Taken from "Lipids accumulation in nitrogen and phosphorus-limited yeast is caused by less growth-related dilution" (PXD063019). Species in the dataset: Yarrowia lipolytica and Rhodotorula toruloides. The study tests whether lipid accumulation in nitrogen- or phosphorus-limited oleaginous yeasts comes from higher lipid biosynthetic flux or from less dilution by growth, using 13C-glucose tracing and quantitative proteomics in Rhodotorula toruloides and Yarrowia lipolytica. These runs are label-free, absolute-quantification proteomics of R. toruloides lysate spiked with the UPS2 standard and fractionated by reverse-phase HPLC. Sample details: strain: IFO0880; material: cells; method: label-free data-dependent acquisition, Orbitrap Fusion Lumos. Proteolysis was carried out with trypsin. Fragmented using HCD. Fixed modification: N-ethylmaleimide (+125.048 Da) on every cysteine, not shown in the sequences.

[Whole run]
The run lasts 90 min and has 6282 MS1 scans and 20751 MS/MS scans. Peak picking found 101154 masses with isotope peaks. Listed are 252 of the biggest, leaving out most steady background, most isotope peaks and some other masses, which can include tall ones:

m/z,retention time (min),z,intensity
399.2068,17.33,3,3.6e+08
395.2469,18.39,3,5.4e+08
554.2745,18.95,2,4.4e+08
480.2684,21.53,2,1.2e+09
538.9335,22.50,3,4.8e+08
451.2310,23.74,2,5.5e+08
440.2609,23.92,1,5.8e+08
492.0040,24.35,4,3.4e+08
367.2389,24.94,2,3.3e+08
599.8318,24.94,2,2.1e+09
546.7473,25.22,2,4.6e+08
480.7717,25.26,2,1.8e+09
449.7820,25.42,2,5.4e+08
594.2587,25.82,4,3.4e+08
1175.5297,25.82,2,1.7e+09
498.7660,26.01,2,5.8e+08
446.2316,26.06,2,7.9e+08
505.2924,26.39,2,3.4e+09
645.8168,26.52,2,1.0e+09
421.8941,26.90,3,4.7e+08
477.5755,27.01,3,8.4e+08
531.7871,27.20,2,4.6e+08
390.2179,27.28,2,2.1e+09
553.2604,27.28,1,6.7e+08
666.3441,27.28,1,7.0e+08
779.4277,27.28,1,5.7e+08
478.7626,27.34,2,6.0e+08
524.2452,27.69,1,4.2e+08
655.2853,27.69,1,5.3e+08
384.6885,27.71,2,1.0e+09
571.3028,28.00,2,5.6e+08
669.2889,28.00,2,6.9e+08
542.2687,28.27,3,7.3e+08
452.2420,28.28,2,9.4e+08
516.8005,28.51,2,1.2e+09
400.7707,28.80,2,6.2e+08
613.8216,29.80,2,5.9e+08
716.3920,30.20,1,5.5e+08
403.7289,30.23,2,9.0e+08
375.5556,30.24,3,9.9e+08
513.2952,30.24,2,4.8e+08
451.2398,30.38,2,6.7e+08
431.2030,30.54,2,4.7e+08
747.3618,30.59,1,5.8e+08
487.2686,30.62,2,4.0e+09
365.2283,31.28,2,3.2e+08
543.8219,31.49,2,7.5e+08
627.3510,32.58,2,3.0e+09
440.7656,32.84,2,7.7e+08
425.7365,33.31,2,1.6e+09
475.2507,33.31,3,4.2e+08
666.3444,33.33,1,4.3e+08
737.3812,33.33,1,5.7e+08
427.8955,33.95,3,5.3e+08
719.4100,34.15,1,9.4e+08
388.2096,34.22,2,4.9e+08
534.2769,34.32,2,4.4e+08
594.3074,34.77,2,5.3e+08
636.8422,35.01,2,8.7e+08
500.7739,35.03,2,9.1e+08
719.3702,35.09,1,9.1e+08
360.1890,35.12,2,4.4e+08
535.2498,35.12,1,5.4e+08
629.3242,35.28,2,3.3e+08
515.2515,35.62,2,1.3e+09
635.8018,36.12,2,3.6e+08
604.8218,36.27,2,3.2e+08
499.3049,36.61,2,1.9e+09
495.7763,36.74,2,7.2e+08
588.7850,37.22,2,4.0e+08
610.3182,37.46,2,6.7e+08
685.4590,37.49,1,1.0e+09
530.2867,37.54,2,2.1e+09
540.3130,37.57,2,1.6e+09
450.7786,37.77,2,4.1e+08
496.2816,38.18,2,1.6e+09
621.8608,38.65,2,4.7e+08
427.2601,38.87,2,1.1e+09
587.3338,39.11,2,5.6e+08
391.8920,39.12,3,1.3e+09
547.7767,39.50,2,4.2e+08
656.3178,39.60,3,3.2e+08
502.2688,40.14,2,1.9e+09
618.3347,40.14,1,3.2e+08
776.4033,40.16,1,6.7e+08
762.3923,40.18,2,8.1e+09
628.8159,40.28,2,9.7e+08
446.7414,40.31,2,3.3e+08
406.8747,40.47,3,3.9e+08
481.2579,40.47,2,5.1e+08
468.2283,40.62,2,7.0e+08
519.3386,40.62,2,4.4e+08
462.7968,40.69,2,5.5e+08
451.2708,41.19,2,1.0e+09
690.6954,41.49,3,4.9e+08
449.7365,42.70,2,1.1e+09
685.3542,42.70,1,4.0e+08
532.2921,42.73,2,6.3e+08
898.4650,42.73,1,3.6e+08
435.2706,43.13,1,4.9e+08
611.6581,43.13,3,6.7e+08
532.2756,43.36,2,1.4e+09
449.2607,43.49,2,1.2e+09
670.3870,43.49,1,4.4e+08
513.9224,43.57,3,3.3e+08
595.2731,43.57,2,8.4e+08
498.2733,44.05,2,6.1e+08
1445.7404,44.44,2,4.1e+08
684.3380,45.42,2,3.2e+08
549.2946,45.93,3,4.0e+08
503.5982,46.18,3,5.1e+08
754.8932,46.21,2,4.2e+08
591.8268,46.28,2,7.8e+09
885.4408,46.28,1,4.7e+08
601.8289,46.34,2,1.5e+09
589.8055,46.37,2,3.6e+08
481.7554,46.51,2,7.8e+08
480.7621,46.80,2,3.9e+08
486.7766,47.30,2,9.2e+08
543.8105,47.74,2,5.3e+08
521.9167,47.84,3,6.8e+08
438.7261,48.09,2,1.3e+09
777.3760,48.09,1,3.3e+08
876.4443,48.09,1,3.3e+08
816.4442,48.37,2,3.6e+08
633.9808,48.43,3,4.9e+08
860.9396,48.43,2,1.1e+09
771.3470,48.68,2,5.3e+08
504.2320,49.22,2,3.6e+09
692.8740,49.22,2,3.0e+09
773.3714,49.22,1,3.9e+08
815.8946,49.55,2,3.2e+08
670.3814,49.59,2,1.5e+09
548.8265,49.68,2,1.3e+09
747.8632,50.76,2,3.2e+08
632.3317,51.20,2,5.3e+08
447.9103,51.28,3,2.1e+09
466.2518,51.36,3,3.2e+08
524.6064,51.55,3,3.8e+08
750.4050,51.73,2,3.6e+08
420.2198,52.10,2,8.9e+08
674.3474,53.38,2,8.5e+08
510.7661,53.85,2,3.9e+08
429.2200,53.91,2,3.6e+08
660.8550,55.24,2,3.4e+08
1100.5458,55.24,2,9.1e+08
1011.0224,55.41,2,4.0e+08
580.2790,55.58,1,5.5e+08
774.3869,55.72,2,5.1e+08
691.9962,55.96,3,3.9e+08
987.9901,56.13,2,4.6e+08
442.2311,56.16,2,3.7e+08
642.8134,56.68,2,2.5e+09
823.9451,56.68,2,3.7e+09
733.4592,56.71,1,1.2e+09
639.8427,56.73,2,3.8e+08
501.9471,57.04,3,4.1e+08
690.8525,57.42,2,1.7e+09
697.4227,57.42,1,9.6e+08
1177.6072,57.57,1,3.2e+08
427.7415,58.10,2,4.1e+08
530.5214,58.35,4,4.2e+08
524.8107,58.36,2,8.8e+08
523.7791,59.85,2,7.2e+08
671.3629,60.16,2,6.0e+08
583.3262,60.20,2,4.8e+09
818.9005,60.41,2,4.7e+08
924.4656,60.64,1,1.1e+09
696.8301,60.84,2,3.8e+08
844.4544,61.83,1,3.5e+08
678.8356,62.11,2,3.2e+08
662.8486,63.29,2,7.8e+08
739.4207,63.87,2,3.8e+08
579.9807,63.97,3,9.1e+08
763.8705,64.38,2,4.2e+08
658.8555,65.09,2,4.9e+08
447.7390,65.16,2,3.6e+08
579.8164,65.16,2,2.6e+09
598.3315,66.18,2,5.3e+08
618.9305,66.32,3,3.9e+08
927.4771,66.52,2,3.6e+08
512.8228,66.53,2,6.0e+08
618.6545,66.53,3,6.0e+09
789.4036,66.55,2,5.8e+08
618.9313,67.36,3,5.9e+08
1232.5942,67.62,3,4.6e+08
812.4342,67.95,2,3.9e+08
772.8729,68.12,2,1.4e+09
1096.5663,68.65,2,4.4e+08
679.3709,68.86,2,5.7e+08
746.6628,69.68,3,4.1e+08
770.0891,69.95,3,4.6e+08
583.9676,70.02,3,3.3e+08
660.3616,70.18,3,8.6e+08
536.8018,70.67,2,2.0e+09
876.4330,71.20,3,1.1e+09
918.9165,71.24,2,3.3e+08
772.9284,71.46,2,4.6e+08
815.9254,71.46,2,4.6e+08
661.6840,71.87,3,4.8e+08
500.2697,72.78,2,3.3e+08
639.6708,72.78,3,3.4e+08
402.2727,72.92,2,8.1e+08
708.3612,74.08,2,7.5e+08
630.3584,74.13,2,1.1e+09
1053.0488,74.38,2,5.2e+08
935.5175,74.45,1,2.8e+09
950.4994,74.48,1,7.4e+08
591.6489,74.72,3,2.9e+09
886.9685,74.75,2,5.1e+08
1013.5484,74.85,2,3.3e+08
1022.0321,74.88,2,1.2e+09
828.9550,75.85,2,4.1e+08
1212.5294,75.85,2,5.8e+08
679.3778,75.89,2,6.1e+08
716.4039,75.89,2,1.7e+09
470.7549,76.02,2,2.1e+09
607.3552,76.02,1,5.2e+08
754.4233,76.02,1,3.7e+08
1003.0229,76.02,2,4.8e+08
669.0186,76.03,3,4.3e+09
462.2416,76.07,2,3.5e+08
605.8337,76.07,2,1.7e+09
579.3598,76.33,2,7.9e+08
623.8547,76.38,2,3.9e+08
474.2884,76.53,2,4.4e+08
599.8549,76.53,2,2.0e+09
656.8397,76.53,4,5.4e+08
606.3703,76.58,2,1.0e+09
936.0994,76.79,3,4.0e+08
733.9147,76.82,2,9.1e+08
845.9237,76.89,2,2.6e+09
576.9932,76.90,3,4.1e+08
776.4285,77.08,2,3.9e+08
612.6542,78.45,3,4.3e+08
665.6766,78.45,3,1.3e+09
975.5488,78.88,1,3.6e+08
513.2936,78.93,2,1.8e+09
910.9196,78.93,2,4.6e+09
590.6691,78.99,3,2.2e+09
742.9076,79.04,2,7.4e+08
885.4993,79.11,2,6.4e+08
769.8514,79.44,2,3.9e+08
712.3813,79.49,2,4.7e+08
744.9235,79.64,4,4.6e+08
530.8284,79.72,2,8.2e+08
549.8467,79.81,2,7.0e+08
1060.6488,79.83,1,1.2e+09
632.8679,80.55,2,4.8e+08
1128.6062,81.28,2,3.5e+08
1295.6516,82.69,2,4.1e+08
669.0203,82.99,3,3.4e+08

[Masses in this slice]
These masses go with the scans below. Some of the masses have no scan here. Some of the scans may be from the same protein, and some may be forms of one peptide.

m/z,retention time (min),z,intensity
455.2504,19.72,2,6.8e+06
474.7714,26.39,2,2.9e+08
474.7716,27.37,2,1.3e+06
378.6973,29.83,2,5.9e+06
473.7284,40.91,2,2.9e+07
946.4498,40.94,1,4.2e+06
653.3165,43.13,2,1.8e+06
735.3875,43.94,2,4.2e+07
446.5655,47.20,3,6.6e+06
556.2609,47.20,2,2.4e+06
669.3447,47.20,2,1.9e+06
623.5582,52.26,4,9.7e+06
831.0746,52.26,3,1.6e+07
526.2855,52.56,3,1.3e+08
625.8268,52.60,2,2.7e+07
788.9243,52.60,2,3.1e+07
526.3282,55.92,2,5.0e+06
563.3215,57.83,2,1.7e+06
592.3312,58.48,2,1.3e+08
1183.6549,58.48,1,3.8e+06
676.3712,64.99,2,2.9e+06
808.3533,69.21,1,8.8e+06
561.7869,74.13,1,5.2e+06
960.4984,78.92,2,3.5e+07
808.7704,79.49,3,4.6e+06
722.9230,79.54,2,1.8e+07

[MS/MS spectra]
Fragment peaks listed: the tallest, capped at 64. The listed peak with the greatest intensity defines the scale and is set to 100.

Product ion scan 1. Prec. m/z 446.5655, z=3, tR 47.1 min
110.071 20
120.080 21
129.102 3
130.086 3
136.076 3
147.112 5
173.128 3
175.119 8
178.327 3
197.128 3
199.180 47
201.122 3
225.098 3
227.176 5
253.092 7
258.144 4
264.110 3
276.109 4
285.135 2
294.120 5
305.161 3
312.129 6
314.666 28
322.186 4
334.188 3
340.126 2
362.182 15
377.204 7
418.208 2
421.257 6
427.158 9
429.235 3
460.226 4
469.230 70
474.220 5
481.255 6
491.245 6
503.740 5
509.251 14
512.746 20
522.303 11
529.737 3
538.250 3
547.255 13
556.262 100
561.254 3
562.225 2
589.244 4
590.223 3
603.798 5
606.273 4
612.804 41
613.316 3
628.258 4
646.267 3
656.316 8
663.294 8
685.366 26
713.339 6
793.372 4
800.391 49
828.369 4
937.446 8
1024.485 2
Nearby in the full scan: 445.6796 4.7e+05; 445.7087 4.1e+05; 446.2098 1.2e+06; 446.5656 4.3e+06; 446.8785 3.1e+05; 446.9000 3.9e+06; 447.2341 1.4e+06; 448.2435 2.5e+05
Assigned peaks: 175.119 y1 +R, 322.186 y2 +F, 421.257 y3 +V, 522.303 y4 +T, 685.366 y5 +Y, 800.391 y6 +D, 937.446 y7 +H, 469.230 y7++, 1024.485 y8 +S, 512.746 y8++, 556.262 y9++ +S, 612.804 y10++ +I, 227.176 b2 +LI, 305.161 y2-NH3, 460.226 y7-H2O++, 503.740 y8-H2O++, 547.255 y9-H2O++, 603.798 y10-H2O++, 199.180 a2, 173.128 internal IS-CO, 201.122 internal IS, 225.098 internal SH, 253.092 internal HD, 294.120 internal SSH-H2O, 312.129 internal SSH, 340.126 internal SHD, 427.158 internal SSHD, 110.071 H immonium, 120.080 F immonium, 136.076 Y immonium
Suggested sequence: LISSHDYTVFR
Probability correct: 99%
From: FGENESH: predicted gene_15.96 protein (FGENESH: predicted gene_15.96, A0A0K3CMR6)

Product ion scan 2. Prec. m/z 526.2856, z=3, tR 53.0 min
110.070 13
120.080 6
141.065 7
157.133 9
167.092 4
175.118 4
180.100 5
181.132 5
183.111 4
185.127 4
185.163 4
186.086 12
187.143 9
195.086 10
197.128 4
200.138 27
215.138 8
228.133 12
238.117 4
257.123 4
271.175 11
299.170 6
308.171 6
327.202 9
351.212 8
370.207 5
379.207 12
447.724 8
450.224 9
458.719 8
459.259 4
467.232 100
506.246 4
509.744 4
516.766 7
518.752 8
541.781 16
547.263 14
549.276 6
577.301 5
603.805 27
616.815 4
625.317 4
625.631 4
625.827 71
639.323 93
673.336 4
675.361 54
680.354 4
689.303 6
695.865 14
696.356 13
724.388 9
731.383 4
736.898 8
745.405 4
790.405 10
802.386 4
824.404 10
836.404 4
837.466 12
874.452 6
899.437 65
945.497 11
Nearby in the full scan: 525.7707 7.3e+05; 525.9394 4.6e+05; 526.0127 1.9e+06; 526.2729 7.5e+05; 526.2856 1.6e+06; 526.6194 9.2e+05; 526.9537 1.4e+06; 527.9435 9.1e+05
Assigned peaks: 175.118 y1 +R, 874.452 y7, 945.497 y8 +A, 541.781 y9++ +H, 577.301 y10++ +A, 625.827 y11++ +P, 675.361 y12++ +V, 228.133 b2 +NL, 327.202 b3 +V, 616.815 y11-H2O++, 200.138 a2, 110.070 H immonium
Suggested sequence: NLVPAHAEQELLSR
Probability correct: 99%
From: BY PROTMAP: gi|472586288|gb|EMS23816.1| glycogen synthase kinase 3 beta [Rhodosporidium toruloides NP11] (FGENESH: predicted gene_12.171, A0A0K3CNT7)

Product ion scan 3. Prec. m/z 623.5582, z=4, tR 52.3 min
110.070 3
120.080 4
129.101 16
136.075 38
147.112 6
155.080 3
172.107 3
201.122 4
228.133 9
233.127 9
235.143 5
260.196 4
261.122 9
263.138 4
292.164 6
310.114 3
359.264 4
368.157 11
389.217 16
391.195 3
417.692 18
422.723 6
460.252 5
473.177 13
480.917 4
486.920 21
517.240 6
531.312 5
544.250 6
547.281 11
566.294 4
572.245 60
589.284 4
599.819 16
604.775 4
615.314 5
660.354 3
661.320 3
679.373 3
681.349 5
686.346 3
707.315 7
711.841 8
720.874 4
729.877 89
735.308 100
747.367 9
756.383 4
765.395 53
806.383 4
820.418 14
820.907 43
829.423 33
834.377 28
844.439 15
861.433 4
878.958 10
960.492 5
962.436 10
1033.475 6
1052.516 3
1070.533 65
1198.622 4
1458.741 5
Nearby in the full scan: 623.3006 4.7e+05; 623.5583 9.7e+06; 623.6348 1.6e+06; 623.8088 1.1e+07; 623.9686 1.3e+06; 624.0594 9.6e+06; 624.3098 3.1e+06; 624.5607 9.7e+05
Assigned peaks: 147.112 y1 +K, 260.196 y2 +L, 359.264 y3 +V, 531.312 y5 +GD, 660.354 y6 +E, 844.439 y8 +PS, 422.723 y8++, 1070.533 y10 +PE, 1198.622 y11 +K, 599.819 y11++, 681.349 y12++ +Y, 1458.741 y13 +P, 729.877 y13++, 486.920 y13+++, 765.395 y14++ +A, 829.423 y15++ +Q, 878.958 y16++ +V, 960.492 y17++ +Y, 310.114 b3 +HGD, 473.177 b4 +Y, 572.245 b5 +V, 735.308 b6 +Y, 368.157 b6++, 834.377 b7 +V, 417.692 b7++, 962.436 b8 +Q, 1033.475 b9 +A, 517.240 b9++, 129.101 y1-H2O, 1052.516 y10-H2O, 720.874 y13-H2O++, 756.383 y14-H2O++, 820.418 y15-H2O++, 820.907 y15-NH3++, 544.250 a5, 707.315 a6, 806.383 a7, 228.133 internal VQ, 233.127 internal PY-CO, 235.143 internal YV-CO, 261.122 internal PY, 263.138 internal YV, 292.164 internal YK, 389.217 internal PYK, 391.195 internal YVQ, 460.252 internal APYK, 615.314 internal PYKPE, 110.070 H immonium, 136.075 Y immonium
Suggested sequence: HGDYVYVQAPYKPEPSEGDVLK
Probability correct: 99%
From: Salivary gland secretion 1 (AAT19DRAFT_10763, A0A2S9ZXW8)

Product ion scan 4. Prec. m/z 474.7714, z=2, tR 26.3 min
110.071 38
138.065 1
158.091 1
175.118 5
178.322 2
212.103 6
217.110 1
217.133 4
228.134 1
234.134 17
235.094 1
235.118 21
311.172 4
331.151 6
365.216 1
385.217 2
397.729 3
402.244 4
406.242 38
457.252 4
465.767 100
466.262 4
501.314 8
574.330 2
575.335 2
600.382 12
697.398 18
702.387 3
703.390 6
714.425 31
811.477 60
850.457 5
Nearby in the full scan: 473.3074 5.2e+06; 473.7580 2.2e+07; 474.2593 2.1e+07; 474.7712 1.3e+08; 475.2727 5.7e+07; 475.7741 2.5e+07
Assigned peaks: 175.118 y1 +R, 402.244 y3 +NL, 501.314 y4 +V, 600.382 y5 +V, 714.425 y6 +N, 811.477 y7 +P, 406.242 y7++, 235.118 b2 +HP, 158.091 y1-NH3, 385.217 y3-NH3, 697.398 y6-NH3, 397.729 y7-NH3++, 217.110 b2-H2O, 331.151 b3-H2O, 465.767 p-H2O++, 466.262 p-NH3++, 212.103 internal PN, 228.134 internal NL, 311.172 internal PNV, 110.071 H immonium
Suggested sequence: HPNVVNLR
Probability correct: 99%
From: BY PROTMAP: gi|472586288|gb|EMS23816.1| glycogen synthase kinase 3 beta [Rhodosporidium toruloides NP11] (FGENESH: predicted gene_12.171, A0A0K3CNT7)

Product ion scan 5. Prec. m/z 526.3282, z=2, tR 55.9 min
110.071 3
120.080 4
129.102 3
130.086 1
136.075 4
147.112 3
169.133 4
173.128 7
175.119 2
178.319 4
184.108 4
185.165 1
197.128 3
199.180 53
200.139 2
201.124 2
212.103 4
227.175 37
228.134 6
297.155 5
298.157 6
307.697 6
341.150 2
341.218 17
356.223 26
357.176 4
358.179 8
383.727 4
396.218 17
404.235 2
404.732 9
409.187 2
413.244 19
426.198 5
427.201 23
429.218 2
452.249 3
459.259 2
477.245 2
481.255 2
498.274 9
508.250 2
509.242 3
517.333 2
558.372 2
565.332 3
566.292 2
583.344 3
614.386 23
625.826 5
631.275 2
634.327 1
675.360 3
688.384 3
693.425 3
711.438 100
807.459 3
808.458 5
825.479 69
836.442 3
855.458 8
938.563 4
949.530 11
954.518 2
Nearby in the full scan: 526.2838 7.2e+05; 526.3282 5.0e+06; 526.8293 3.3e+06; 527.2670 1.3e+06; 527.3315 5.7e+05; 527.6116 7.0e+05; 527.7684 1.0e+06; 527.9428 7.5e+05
Assigned peaks: 147.112 y1 +K, 517.333 y5, 614.386 y6 +P, 307.697 y6++, 711.438 y7 +P, 356.223 y7++, 825.479 y8 +N, 413.244 y8++, 938.563 y9 +L, 227.175 b2 +LL, 341.218 b3 +N, 129.102 y1-H2O, 130.086 y1-NH3, 693.425 y7-H2O, 808.458 y8-NH3, 404.235 y8-H2O++, 404.732 y8-NH3++, 199.180 a2, 184.108 internal NP-CO, 200.139 internal LN-CO, 212.103 internal NP, 228.134 internal LN, 452.249 internal PPTGV, 565.332 internal PPTGVL
Suggested sequence: LLNPPTGVLK
Probability correct: 99%
From: BY PROTMAP: gi|472586288|gb|EMS23816.1| glycogen synthase kinase 3 beta [Rhodosporidium toruloides NP11] (FGENESH: predicted gene_12.171, A0A0K3CNT7)

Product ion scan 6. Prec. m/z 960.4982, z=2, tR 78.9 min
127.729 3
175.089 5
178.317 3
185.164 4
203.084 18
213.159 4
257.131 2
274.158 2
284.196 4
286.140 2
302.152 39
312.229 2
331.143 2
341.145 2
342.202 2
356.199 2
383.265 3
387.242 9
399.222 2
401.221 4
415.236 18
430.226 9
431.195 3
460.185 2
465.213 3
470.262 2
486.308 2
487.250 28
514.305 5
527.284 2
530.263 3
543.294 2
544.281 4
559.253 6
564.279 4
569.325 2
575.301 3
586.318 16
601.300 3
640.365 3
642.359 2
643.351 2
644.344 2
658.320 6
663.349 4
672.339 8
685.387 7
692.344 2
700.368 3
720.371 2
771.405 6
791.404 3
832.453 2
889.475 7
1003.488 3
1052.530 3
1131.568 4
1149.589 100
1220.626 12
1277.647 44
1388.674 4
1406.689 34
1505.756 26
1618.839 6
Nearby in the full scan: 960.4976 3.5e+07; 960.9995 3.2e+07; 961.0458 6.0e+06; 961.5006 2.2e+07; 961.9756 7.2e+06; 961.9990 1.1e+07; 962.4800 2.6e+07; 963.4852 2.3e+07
Assigned peaks: 430.226 y4, 487.250 y5 +G, 586.318 y6 +V, 685.387 y7 +V, 832.453 y8 +F, 889.475 y9 +G, 1052.530 y10 +Y, 1149.589 y11 +P, 575.301 y11++, 1220.626 y12 +A, 1277.647 y13 +G, 1406.689 y14 +E, 1505.756 y15 +V, 1618.839 y16 +I, 203.084 b2 +MA, 302.152 b3 +V, 415.236 b4 +I, 514.305 b5 +V, 643.351 b6 +E, 700.368 b7 +G, 771.405 b8 +A, 1388.674 y14-H2O, 175.089 a2, 274.158 a3, 387.242 a4, 486.308 a5, 185.164 internal VI-CO, 213.159 internal VI, 284.196 internal AVI, 286.140 internal VEG, 312.229 internal VIV, 341.145 internal GPGE, 342.202 internal IVE, 383.265 internal AVIV, 399.222 internal IVEG, 465.213 internal PYGF, 564.279 internal PYGFV, 663.349 internal PYGFVV
Suggested sequence: MAVIVEGAPYGFVVGPGEK
Probability correct: 99%
From: RNA pol II accessory factor, Cdc73 family-domain containing protein (FGENESH: predicted gene_15.227, A0A0K3CRG5)

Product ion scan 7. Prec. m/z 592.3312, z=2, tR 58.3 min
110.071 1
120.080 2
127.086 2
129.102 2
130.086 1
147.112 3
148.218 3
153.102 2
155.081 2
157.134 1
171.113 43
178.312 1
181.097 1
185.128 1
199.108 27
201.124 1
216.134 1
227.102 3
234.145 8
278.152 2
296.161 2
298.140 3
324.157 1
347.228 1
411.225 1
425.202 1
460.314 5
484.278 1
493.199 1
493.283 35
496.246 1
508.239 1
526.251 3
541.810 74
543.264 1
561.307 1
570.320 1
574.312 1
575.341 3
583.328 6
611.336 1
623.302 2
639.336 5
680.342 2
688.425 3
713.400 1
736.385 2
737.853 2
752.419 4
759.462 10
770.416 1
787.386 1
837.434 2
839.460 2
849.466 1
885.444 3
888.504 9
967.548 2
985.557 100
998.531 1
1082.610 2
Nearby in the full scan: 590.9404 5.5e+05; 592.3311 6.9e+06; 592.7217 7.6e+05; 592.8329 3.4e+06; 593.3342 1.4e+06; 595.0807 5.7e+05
Assigned peaks: 147.112 y1 +K, 234.145 y2 +S, 347.228 y3 +I, 460.314 y4 +L, 575.341 y5 +D, 688.425 y6 +I, 759.462 y7 +A, 888.504 y8 +E, 985.557 y9 +P, 493.283 y9++, 1082.610 y10 +P, 541.810 y10++, 199.108 b2 +TP, 296.161 b3 +P, 425.202 b4 +E, 496.246 b5 +A, 837.434 b8 +IDL, 129.102 y1-H2O, 130.086 y1-NH3, 216.134 y2-H2O, 967.548 y9-H2O, 484.278 y9-H2O++, 181.097 b2-H2O, 278.152 b3-H2O, 171.113 a2, 583.328 p-H2O++, 157.134 internal AI-CO, 185.128 internal AI, 201.124 internal IS, 227.102 internal PE, 298.140 internal PEA, 324.157 internal PPE, 411.225 internal PEAI, 526.251 internal PEAID, 623.302 internal PPEAID, 639.336 internal PEAIDL
Suggested sequence: TPPEAIDLISK
Probability correct: 99%
From: BY PROTMAP: gi|472586288|gb|EMS23816.1| glycogen synthase kinase 3 beta [Rhodosporidium toruloides NP11] (FGENESH: predicted gene_12.171, A0A0K3CNT7)

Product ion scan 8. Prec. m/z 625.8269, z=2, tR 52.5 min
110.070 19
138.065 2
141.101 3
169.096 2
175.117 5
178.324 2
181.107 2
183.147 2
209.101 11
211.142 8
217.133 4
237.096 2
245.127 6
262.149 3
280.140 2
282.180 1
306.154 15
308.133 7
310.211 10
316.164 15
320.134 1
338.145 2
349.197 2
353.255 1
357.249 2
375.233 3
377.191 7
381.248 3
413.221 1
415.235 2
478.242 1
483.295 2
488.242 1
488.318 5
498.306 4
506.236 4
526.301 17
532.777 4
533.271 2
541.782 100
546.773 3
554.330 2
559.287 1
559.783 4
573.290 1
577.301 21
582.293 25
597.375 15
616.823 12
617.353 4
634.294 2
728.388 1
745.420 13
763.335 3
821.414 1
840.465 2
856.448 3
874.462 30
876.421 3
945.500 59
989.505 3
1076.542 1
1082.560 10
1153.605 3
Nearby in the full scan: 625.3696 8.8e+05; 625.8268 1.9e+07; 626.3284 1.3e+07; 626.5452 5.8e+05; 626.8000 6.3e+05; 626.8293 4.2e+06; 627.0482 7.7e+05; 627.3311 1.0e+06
Against scan 2, this peptide measures about 326.20 Da lighter. Shared peaks include scan 2's y1, y7, y8, y9++ and y10++.
Assigned peaks: 175.117 y1 +R, 262.149 y2 +S, 375.233 y3 +L, 488.318 y4 +L, 745.420 y6 +QE, 874.462 y7 +E, 945.500 y8 +A, 1082.560 y9 +H, 541.782 y9++, 1153.605 y10 +A, 577.301 y10++, 169.096 b2 +PA, 306.154 b3 +H, 377.191 b4 +A, 506.236 b5 +E, 634.294 b6 +Q, 763.335 b7 +E, 876.421 b8 +L, 989.505 b9 +L, 1076.542 b10 +S, 245.127 y2-NH3, 728.388 y6-NH3, 856.448 y7-H2O, 532.777 y9-H2O++, 533.271 y9-NH3++, 141.101 a2, 349.197 a4, 478.242 a5, 616.823 p-H2O++, 181.107 internal AH-CO, 209.101 internal AH, 280.140 internal AHA, 320.134 internal HAE-H2O, 338.145 internal HAE, 110.070 H immonium
Suggested sequence: PAHAEQELLSR
Probability correct: 99%
From: BY PROTMAP: gi|472586288|gb|EMS23816.1| glycogen synthase kinase 3 beta [Rhodosporidium toruloides NP11] (FGENESH: predicted gene_12.171, A0A0K3CNT7)

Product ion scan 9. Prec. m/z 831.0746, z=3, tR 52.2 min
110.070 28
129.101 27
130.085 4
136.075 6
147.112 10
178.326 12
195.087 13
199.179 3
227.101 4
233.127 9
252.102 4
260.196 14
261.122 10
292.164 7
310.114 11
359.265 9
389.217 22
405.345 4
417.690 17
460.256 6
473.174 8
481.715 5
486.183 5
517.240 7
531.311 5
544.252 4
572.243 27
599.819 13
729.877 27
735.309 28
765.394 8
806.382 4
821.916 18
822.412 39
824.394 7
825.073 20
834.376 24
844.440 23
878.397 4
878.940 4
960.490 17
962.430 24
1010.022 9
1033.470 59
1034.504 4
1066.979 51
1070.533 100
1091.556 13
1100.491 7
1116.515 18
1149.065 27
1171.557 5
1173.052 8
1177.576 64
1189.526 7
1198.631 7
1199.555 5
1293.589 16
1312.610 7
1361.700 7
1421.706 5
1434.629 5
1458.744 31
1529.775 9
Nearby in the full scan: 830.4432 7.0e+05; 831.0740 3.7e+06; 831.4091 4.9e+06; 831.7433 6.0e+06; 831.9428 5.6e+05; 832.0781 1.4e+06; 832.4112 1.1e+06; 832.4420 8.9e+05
The same neutral mass as scan 3, at another charge and at about the same time. The peaks in common include scan 3's y8, y10, y11, y11++, y13, y13++, y14++ and y17++.
Assigned peaks: 147.112 y1 +K, 260.196 y2 +L, 359.265 y3 +V, 531.311 y5 +GD, 844.440 y8 +PSE, 1070.533 y10 +PE, 1198.631 y11 +K, 599.819 y11++, 1361.700 y12 +Y, 1458.744 y13 +P, 729.877 y13++, 1529.775 y14 +A, 765.394 y14++, 960.490 y17++ +YVQ, 1010.022 y18++ +V, 1091.556 y19++ +Y, 1149.065 y20++ +D, 1177.576 y21++ +G, 195.087 b2 +HG, 310.114 b3 +D, 473.174 b4 +Y, 572.243 b5 +V, 735.309 b6 +Y, 834.376 b7 +V, 417.690 b7++, 962.430 b8 +Q, 481.715 b8++, 1033.470 b9 +A, 517.240 b9++, 1293.589 b11 +PY, 824.394 b14++ +KPE, 1066.979 b19++, 1116.515 b20++ +V, 1173.052 b21++ +L, 129.101 y1-H2O, 130.085 y1-NH3, 544.252 a5, 806.382 a7, 825.073 p-H2O+++, 227.101 internal PE, 233.127 internal PY-CO, 261.122 internal PY, 292.164 internal YK, 389.217 internal PYK, 460.256 internal APYK, 486.183 internal PSEGD, 110.070 H immonium, 136.075 Y immonium
Suggested sequence: HGDYVYVQAPYKPEPSEGDVLK
Probability correct: 99%
From: Salivary gland secretion 1 (AAT19DRAFT_10763, A0A2S9ZXW8)

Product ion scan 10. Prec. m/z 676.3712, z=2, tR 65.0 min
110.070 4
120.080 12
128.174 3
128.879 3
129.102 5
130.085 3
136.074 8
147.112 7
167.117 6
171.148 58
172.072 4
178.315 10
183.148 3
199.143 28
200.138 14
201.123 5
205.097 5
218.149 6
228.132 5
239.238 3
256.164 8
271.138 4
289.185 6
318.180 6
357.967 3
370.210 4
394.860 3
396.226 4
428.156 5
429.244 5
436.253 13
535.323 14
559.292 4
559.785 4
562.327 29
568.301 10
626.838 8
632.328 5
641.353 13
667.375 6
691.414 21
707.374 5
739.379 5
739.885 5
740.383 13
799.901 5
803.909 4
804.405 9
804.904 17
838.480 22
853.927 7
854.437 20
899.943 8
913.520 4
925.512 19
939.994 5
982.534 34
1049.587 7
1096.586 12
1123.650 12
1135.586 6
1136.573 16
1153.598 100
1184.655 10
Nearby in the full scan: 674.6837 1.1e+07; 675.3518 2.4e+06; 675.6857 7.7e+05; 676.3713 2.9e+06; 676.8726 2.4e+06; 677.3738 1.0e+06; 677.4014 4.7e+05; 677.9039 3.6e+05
Assigned peaks: 147.112 y1 +K, 218.149 y2 +A, 289.185 y3 +A, 436.253 y4 +F, 535.323 y5 +V, 691.414 y7 +GV, 838.480 y8 +F, 925.512 y9 +S, 982.534 y10 +G, 1096.586 y11 +N, 1153.598 y12 +G, 626.838 y13++ +V, 199.143 b2 +VV, 256.164 b3 +G, 370.210 b4 +N, 129.102 y1-H2O, 130.085 y1-NH3, 200.138 y2-H2O, 201.123 y2-NH3, 1135.586 y12-H2O, 1136.573 y12-NH3, 568.301 y12-H2O++, 171.148 a2, 172.072 internal GN, 205.097 internal FG, 271.138 internal VGN, 318.180 internal VFA, 120.080 F immonium
Suggested sequence: VVGNGSFGVVFAAK
Probability correct: 99%
From: BY PROTMAP: gi|472586288|gb|EMS23816.1| glycogen synthase kinase 3 beta [Rhodosporidium toruloides NP11] (FGENESH: predicted gene_12.171, A0A0K3CNT7)

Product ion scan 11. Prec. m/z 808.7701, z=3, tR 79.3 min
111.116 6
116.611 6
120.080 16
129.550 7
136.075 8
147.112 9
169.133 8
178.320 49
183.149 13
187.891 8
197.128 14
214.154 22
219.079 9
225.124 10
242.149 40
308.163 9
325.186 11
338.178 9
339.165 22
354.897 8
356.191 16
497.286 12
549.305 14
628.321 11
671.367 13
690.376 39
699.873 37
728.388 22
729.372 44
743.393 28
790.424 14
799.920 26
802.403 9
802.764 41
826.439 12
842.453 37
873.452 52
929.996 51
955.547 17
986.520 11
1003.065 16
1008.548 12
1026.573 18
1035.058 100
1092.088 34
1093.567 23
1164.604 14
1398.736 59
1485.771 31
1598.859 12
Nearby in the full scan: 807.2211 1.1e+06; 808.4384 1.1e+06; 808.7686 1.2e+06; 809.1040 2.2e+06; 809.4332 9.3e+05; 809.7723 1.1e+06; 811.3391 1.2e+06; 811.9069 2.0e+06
Assigned peaks: 147.112 y1 +K, 497.286 y4 +HNV, 628.321 y5 +M, 729.372 y6 +T, 842.453 y7 +I, 955.547 y8 +L, 699.873 y13++, 1485.771 y14 +S, 743.393 y14++, 1598.859 y15 +I, 799.920 y15++, 873.452 y16++ +M[+15.9949], 929.996 y17++ +I, 986.520 y18++ +I, 1035.058 y19++ +P, 690.376 y19+++, 1092.088 y20++ +N, 728.388 y20+++, 242.149 b2 +QL, 356.191 b3 +N, 826.439 b7, 1026.573 b9 +IS, 1398.736 b13, 1003.065 y19-CH4SO++, 225.124 b2-NH3, 338.178 b3-H2O, 339.165 b3-NH3, 549.305 b5-NH3, 1008.548 b9-H2O, 214.154 a2, 802.764 p-H2O+++, 325.186 internal LNP
Suggested sequence: QLNPIIM[+15.9949]ISPSSTALITMHNVK
Probability correct: 99%
From: RNA pol II accessory factor, Cdc73 family-domain containing protein (FGENESH: predicted gene_15.227, A0A0K3CRG5)

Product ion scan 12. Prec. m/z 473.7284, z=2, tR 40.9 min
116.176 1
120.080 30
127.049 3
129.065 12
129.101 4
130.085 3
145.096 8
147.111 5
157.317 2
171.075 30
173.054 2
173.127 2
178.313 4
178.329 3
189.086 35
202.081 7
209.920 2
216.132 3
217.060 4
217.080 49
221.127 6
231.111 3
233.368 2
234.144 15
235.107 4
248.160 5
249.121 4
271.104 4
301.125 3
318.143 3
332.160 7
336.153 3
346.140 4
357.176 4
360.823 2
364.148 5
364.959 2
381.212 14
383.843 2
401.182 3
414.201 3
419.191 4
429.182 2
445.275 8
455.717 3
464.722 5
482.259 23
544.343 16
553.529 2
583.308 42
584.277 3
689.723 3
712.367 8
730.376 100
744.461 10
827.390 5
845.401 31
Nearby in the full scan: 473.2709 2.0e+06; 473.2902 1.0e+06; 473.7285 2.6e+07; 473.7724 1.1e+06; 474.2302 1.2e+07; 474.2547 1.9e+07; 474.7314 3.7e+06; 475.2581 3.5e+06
Assigned peaks: 147.111 y1 +K, 234.144 y2 +S, 381.212 y3 +F, 482.259 y4 +T, 583.308 y5 +T, 730.376 y6 +F, 845.401 y7 +D, 217.080 b2 +TD, 364.148 b3 +F, 129.101 y1-H2O, 130.085 y1-NH3, 216.132 y2-H2O, 712.367 y6-H2O, 357.176 y6-NH3++, 827.390 y7-H2O, 414.201 y7-H2O++, 346.140 b3-H2O, 189.086 a2, 336.153 a3, 464.722 p-H2O++, 221.127 internal FT-CO, 231.111 internal FT-H2O, 235.107 internal FS, 249.121 internal FT, 120.080 F immonium
Suggested sequence: TDFTTFSK
Probability correct: 99%
From: BY PROTMAP: gi|472581616|gb|EMS19344.1| expansin family protein [Rhodosporidium toruloides NP11] gi|647403033|emb|CDR49207.1| RHTO0S24e00716g1_1 [Rhodosporidium toruloides] (FGENESH: predicted gene_9.485, A0A0K3CK29)

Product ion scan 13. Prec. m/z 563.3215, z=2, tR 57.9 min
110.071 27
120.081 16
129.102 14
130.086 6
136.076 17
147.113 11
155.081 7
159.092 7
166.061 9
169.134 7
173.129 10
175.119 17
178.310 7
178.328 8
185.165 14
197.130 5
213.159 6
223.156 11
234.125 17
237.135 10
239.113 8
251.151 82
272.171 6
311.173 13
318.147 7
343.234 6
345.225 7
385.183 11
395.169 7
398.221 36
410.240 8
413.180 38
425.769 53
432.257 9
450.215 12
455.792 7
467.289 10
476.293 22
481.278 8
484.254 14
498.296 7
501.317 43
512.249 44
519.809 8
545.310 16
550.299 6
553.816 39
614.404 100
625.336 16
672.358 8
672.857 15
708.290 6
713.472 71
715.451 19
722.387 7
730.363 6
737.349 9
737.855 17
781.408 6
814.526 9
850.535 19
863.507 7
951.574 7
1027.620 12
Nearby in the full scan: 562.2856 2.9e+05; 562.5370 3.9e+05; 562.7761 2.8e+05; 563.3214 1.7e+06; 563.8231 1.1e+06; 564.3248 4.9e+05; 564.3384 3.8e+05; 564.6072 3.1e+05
Assigned peaks: no assignments
Suggested sequence: unidentified

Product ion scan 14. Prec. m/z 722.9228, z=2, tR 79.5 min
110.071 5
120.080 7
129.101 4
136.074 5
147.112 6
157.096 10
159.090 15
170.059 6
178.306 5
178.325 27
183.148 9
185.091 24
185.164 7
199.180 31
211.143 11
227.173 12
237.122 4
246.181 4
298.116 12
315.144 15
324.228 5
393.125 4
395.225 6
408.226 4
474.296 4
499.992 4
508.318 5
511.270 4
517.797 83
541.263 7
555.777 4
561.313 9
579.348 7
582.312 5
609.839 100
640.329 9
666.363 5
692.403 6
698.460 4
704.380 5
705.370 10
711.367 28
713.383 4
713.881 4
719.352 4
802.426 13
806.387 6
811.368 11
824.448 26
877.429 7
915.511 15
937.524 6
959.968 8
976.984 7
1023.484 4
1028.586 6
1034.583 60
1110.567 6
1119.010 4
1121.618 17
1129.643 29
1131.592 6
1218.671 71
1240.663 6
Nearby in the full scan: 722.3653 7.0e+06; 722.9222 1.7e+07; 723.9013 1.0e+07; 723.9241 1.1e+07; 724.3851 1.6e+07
Assigned peaks: 147.112 y1 +K, 541.263 y5, 640.329 y6 +V, 711.367 y7 +A, 824.448 y8 +L, 937.524 y9 +L, 1034.583 y10 +P, 517.797 y10++, 1121.618 y11 +S, 561.313 y11++, 1218.671 y12 +P, 609.839 y12++, 227.173 b2 +LI, 324.228 b3 +P, 508.318 b5 +SP, 129.101 y1-H2O, 199.180 a2, 157.096 internal PS-CO, 183.148 internal IP-CO, 185.091 internal PS, 211.143 internal IP, 395.225 internal IPSP, 579.348 internal PSPLLA, 136.074 Y immonium
Suggested sequence: LIPSPLLAVYSGSK
Probability correct: 99%
From: Very-long-chain 3-oxoacyl-CoA reductase (AAT19DRAFT_16695, A0A2T0A433)

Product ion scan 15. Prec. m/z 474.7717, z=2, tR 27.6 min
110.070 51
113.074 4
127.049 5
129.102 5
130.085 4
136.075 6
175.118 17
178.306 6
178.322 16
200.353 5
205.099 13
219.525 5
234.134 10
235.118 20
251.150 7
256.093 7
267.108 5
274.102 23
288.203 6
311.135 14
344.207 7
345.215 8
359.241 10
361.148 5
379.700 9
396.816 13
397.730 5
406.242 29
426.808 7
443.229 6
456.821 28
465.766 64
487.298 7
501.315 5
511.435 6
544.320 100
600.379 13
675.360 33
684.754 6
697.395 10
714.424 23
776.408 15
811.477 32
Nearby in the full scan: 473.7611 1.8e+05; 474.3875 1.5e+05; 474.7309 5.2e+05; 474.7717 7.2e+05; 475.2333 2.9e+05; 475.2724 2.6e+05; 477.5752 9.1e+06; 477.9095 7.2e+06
Same precursor as scan 4. Recurring here: that scan's b2, y1, y4, y5, y6, y7 and y7++.
Assigned peaks: 175.118 y1 +R, 288.203 y2 +L, 501.315 y4 +VN, 600.379 y5 +V, 714.424 y6 +N, 811.477 y7 +P, 406.242 y7++, 235.118 b2 +HP, 697.395 y6-NH3, 397.730 y7-NH3++, 465.766 p-H2O++, 110.070 H immonium
Suggested sequence: HPNVVNLR
Probability correct: 99%
From: BY PROTMAP: gi|472586288|gb|EMS23816.1| glycogen synthase kinase 3 beta [Rhodosporidium toruloides NP11] (FGENESH: predicted gene_12.171, A0A0K3CNT7)
Further peaks fit a co-eluting peptide: GDTMGQALR [z=2] - 274.102 b3, 359.241 y3, 487.298 y4, 544.320 y5, 675.360 y6, 776.408 y7

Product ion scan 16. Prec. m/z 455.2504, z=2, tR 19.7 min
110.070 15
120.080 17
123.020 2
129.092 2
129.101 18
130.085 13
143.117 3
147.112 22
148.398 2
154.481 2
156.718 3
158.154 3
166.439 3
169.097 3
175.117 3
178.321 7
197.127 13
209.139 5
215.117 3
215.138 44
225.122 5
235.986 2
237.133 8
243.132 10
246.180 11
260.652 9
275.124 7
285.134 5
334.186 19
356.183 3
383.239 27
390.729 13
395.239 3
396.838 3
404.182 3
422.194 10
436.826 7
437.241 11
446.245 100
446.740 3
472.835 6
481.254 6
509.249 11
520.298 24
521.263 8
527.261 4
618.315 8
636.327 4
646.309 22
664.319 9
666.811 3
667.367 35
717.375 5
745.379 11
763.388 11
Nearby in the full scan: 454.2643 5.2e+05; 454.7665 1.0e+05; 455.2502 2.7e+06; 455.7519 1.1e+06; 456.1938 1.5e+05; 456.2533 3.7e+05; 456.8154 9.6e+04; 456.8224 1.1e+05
Assigned peaks: 147.112 y1 +K, 246.180 y2 +V, 383.239 y3 +H, 520.298 y4 +H, 260.652 y4++, 667.367 y5 +F, 334.186 y5++, 390.729 y6++ +L, 243.132 b2 +EL, 527.261 b4 +FH, 664.319 b5 +H, 763.388 b6 +V, 129.101 y1-H2O, 130.085 y1-NH3, 225.122 b2-H2O, 509.249 b4-H2O, 646.309 b5-H2O, 745.379 b6-H2O, 215.138 a2, 636.327 a5, 446.245 p-H2O++, 446.740 p-NH3++, 209.139 internal HV-CO, 237.133 internal HV, 275.124 internal HH, 285.134 internal FH, 422.194 internal FHH, 521.263 internal FHHV, 110.070 H immonium, 120.080 F immonium
Suggested sequence: ELFHHVK
Probability correct: 99%
From: RNA pol II accessory factor, Cdc73 family-domain containing protein (FGENESH: predicted gene_15.227, A0A0K3CRG5)

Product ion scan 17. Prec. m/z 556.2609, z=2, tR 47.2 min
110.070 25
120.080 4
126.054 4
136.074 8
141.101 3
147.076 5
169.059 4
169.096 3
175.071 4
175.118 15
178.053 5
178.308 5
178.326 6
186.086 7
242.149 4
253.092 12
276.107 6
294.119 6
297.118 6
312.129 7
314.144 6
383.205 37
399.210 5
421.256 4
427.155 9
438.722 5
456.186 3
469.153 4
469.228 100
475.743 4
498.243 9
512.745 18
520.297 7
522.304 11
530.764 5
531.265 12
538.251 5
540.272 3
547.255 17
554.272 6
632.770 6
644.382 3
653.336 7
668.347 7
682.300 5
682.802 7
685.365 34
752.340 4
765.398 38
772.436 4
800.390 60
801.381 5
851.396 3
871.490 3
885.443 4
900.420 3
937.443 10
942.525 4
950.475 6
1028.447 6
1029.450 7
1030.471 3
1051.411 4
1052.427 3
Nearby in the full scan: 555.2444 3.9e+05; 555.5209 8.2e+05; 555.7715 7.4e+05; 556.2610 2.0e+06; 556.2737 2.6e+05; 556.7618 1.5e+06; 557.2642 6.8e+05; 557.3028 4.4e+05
Relative to scan 1, this peptide measures about 226.17 Da lighter. The two peak together, so the shorter may have broken off the longer in the ion source. Shared peaks include that scan's y1, y3, y4, y5, y6, y7, y7++ and y8++.
Assigned peaks: 175.118 y1 +R, 421.256 y3 +VF, 522.304 y4 +T, 685.365 y5 +Y, 800.390 y6 +D, 937.443 y7 +H, 469.228 y7++, 512.745 y8++ +S, 175.071 b2 +SS, 312.129 b3 +H, 427.155 b4 +D, 294.119 b3-H2O, 147.076 a2, 547.255 p-H2O++, 253.092 internal HD, 110.070 H immonium, 120.080 F immonium, 136.074 Y immonium
Suggested sequence: SSHDYTVFR
Probability correct: 99%
From: FGENESH: predicted gene_15.96 protein (FGENESH: predicted gene_15.96, A0A0K3CMR6)

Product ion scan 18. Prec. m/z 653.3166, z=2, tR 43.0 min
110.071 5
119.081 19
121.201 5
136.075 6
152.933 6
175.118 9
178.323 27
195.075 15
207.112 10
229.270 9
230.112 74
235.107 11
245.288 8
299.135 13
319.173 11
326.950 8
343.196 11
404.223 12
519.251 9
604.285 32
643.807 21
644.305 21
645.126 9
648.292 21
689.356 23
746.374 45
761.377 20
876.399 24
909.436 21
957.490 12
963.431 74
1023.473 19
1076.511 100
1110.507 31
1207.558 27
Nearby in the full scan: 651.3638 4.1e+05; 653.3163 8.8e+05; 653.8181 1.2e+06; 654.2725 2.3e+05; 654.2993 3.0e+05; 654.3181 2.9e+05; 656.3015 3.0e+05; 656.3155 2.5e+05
Assigned peaks: 175.118 y1 +R, 404.223 y4 +ASA, 519.251 y5 +D, 648.292 y6 +E, 761.377 y7 +L, 876.399 y8 +D, 963.431 y9 +S, 1076.511 y10 +L, 230.112 b2 +TQ, 343.196 b3 +L, 644.305 p-H2O++
Suggested sequence: TQLSDLEDASAR
Probability correct: 99%
From: BY PROTMAP: gi|472584684|gb|EMS22270.1| centromeric protein E (Cenp-e protein) [Rhodosporidium toruloides NP11] gi|647399209|emb|CDR43760.1| RHTO0S08e05336g1_1 [Rhodosporidium toruloides] (FGENESH: predicted gene_5.475, A0A0K3CBD6)

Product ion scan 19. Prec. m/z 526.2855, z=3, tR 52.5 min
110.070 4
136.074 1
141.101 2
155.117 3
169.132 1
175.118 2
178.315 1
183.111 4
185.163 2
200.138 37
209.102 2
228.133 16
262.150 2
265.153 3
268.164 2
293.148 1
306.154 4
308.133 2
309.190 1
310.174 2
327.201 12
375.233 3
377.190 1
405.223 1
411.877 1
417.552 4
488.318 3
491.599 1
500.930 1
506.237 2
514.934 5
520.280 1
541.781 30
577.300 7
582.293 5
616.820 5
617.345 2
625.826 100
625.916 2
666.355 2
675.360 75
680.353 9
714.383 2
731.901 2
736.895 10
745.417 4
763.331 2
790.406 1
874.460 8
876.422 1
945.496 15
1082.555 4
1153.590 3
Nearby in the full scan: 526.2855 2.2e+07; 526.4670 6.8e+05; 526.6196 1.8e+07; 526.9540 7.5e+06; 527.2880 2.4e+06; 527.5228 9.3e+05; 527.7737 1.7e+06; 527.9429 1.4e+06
The same precursor as scan 2. Recurring here: that scan's b3, y1, y7, y8, y9++, y10++, y11++ and y12++.
Assigned peaks: 175.118 y1 +R, 262.150 y2 +S, 375.233 y3 +L, 488.318 y4 +L, 745.417 y6 +QE, 874.460 y7 +E, 945.496 y8 +A, 1082.555 y9 +H, 541.781 y9++, 1153.590 y10 +A, 577.300 y10++, 625.826 y11++ +P, 417.552 y11+++, 675.360 y12++ +V, 731.901 y13++ +L, 228.133 b2 +NL, 327.201 b3 +V, 616.820 y11-H2O++, 666.355 y12-H2O++, 310.174 b3-NH3, 200.138 a2, 520.280 p-H2O+++, 209.102 internal AH, 268.164 internal VPA, 306.154 internal PAH, 377.190 internal PAHA, 405.223 internal VPAH, 506.237 internal PAHAE, 110.070 H immonium
Suggested sequence: NLVPAHAEQELLSR
Probability correct: 99%
From: BY PROTMAP: gi|472586288|gb|EMS23816.1| glycogen synthase kinase 3 beta [Rhodosporidium toruloides NP11] (FGENESH: predicted gene_12.171, A0A0K3CNT7)

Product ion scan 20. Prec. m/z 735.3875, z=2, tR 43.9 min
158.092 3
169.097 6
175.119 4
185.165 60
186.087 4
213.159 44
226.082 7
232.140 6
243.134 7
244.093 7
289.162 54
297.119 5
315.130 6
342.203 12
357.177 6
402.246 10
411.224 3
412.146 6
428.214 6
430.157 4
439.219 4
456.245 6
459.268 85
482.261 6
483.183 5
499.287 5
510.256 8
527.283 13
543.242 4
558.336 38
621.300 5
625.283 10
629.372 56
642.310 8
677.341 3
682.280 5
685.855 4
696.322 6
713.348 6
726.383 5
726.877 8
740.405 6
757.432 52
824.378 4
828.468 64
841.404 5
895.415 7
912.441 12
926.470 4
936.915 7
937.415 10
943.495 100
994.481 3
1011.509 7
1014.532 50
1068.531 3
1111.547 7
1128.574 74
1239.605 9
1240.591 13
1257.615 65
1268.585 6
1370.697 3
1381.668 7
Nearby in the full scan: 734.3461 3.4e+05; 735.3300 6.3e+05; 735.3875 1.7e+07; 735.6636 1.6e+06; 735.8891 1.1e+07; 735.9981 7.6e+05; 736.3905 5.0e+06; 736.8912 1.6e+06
Assigned peaks: 175.119 y1 +R, 232.140 y2 +G, 289.162 y3 +G, 402.246 y4 +I, 459.268 y5 +G, 558.336 y6 +V, 629.372 y7 +A, 757.432 y8 +Q, 828.468 y9 +A, 943.495 y10 +D, 1014.532 y11 +A, 1128.574 y12 +N, 1257.615 y13 +E, 1370.697 y14 +L, 685.855 y14++, 213.159 b2 +VL, 342.203 b3 +E, 456.245 b4 +N, 527.283 b5 +A, 642.310 b6 +D, 713.348 b7 +A, 841.404 b8 +Q, 912.441 b9 +A, 1011.509 b10 +V, 1068.531 b11 +G, 158.092 y1-NH3, 740.405 y8-NH3, 926.470 y10-NH3, 1111.547 y12-NH3, 1239.605 y13-H2O, 1240.591 y13-NH3, 677.341 y14-NH3++, 439.219 b4-NH3, 510.256 b5-NH3, 625.283 b6-NH3, 696.322 b7-NH3, 824.378 b8-NH3, 895.415 b9-NH3, 994.481 b10-NH3, 185.165 a2, 499.287 a5, 726.383 p-H2O++, 726.877 p-NH3++, 186.087 internal NA, 226.082 internal EN-H2O, 243.134 internal LE, 244.093 internal EN, 297.119 internal ENA-H2O, 315.130 internal ENA, 357.177 internal LEN, 428.214 internal LENA, 430.157 internal ENAD
Suggested sequence: VLENADAQAVGIGGR
Probability correct: 99%
From: tRNA (adenine(58)-N(1))-methyltransferase non-catalytic subunit TRM6 (FGENESH: predicted gene_1.501, A0A0K3C818)

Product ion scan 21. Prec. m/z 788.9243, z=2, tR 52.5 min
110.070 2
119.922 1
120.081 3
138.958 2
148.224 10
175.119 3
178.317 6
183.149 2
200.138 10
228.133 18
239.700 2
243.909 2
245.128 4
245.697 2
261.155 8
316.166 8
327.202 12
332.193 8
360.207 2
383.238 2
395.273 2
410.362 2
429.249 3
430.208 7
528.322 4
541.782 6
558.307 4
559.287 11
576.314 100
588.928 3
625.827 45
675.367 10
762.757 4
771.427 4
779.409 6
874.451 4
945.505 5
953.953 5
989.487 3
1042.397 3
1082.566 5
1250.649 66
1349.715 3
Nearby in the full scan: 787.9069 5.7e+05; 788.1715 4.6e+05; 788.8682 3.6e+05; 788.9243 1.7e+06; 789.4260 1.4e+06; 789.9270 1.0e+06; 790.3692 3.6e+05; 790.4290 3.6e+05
The same neutral mass as scan 19, in a different charge state and at about the same time. The peaks in common include scan 19's b2, b3, y1, y8, y9, y9++, y11++ and y12++.
Assigned peaks: 175.119 y1 +R, 945.505 y8, 1082.566 y9 +H, 541.782 y9++, 1250.649 y11 +PA, 625.827 y11++, 1349.715 y12 +V, 675.367 y12++, 228.133 b2 +NL, 327.202 b3 +V, 200.138 a2, 110.070 H immonium
Suggested sequence: NLVPAHAEQELLSR
Probability correct: 90%
From: BY PROTMAP: gi|472586288|gb|EMS23816.1| glycogen synthase kinase 3 beta [Rhodosporidium toruloides NP11] (FGENESH: predicted gene_12.171, A0A0K3CNT7)

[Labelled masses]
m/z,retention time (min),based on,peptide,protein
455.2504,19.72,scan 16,ELFHHVK,"RNA pol II accessory factor, Cdc73 family-domain containing protein (A0A0K3CRG5)"
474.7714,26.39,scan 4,HPNVVNLR,BY PROTMAP: gi|472586288|gb|EMS23816.1| glycogen synthase kinase 3 beta [Rhodosporidium toruloides NP11] (A0A0K3CNT7)
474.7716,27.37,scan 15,HPNVVNLR,BY PROTMAP: gi|472586288|gb|EMS23816.1| glycogen synthase kinase 3 beta [Rhodosporidium toruloides NP11] (A0A0K3CNT7)
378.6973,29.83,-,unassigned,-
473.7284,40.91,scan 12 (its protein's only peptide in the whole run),TDFTTFSK,BY PROTMAP: gi|472581616|gb|EMS19344.1| expansin family protein [Rhodosporidium toruloides NP11] gi|647403033|emb|CDR49207.1| RHTO0S24e00716g1_1 [Rhodosporidium toruloides] (A0A0K3CK29) (rests on one peptide)
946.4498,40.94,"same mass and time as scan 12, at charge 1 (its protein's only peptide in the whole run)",TDFTTFSK,BY PROTMAP: gi|472581616|gb|EMS19344.1| expansin family protein [Rhodosporidium toruloides NP11] gi|647403033|emb|CDR49207.1| RHTO0S24e00716g1_1 [Rhodosporidium toruloides] (A0A0K3CK29) (rests on one peptide)
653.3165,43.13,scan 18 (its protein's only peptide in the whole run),TQLSDLEDASAR,BY PROTMAP: gi|472584684|gb|EMS22270.1| centromeric protein E (Cenp-e protein) [Rhodosporidium toruloides NP11] gi|647399209|emb|CDR43760.1| RHTO0S08e05336g1_1 [Rhodosporidium toruloides] (A0A0K3CBD6) (rests on one peptide)
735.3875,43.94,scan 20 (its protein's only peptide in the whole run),VLENADAQAVGIGGR,tRNA (adenine(58)-N(1))-methyltransferase non-catalytic subunit TRM6 (A0A0K3C818) (rests on one peptide)
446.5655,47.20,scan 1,LISSHDYTVFR,FGENESH: predicted gene_15.96 protein (A0A0K3CMR6)
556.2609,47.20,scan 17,SSHDYTVFR,FGENESH: predicted gene_15.96 protein (A0A0K3CMR6)
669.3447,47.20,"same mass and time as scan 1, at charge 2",LISSHDYTVFR,FGENESH: predicted gene_15.96 protein (A0A0K3CMR6)
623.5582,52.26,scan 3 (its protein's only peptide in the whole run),HGDYVYVQAPYKPEPSEGDVLK,Salivary gland secretion 1 (A0A2S9ZXW8) (rests on one peptide)
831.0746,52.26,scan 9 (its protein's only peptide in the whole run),HGDYVYVQAPYKPEPSEGDVLK,Salivary gland secretion 1 (A0A2S9ZXW8) (rests on one peptide)
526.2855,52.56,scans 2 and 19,NLVPAHAEQELLSR,BY PROTMAP: gi|472586288|gb|EMS23816.1| glycogen synthase kinase 3 beta [Rhodosporidium toruloides NP11] (A0A0K3CNT7)
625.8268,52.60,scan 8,PAHAEQELLSR,BY PROTMAP: gi|472586288|gb|EMS23816.1| glycogen synthase kinase 3 beta [Rhodosporidium toruloides NP11] (A0A0K3CNT7)
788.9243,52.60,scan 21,NLVPAHAEQELLSR,BY PROTMAP: gi|472586288|gb|EMS23816.1| glycogen synthase kinase 3 beta [Rhodosporidium toruloides NP11] (A0A0K3CNT7)
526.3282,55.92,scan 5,LLNPPTGVLK,BY PROTMAP: gi|472586288|gb|EMS23816.1| glycogen synthase kinase 3 beta [Rhodosporidium toruloides NP11] (A0A0K3CNT7)
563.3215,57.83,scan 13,unassigned,-
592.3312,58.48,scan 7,TPPEAIDLISK,BY PROTMAP: gi|472586288|gb|EMS23816.1| glycogen synthase kinase 3 beta [Rhodosporidium toruloides NP11] (A0A0K3CNT7)
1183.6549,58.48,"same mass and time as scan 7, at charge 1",TPPEAIDLISK,BY PROTMAP: gi|472586288|gb|EMS23816.1| glycogen synthase kinase 3 beta [Rhodosporidium toruloides NP11] (A0A0K3CNT7)
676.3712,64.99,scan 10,VVGNGSFGVVFAAK,BY PROTMAP: gi|472586288|gb|EMS23816.1| glycogen synthase kinase 3 beta [Rhodosporidium toruloides NP11] (A0A0K3CNT7)
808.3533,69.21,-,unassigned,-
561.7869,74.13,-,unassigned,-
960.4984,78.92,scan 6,MAVIVEGAPYGFVVGPGEK,"RNA pol II accessory factor, Cdc73 family-domain containing protein (A0A0K3CRG5)"
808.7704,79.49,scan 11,QLNPIIM[+15.9949]ISPSSTALITMHNVK,"RNA pol II accessory factor, Cdc73 family-domain containing protein (A0A0K3CRG5)"
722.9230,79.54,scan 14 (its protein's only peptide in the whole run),LIPSPLLAVYSGSK,Very-long-chain 3-oxoacyl-CoA reductase (A0A2T0A433) (rests on one peptide)

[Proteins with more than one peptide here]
- Scans 1 and 17: 2 peptides of FGENESH: predicted gene_15.96 protein (FGENESH: predicted gene_15.96, A0A0K3CMR6). These scans cover residues 784-794 of its 949 residues.
- Scans 2, 4, 5, 7, 8, 10, 15, 19 and 21: 6 peptides of BY PROTMAP: gi|472586288|gb|EMS23816.1| glycogen synthase kinase 3 beta [Rhodosporidium toruloides NP11] (FGENESH: predicted gene_12.171, A0A0K3CNT7). These scans cover residues 166-179, 219-226, 303-312, 424-434 and 491-504 of its 524 residues.
- Scans 6, 11 and 16: 3 peptides of RNA pol II accessory factor, Cdc73 family-domain containing protein (FGENESH: predicted gene_15.227, A0A0K3CRG5). These scans cover residues 177-195, 261-282 and 389-395 of its 452 residues.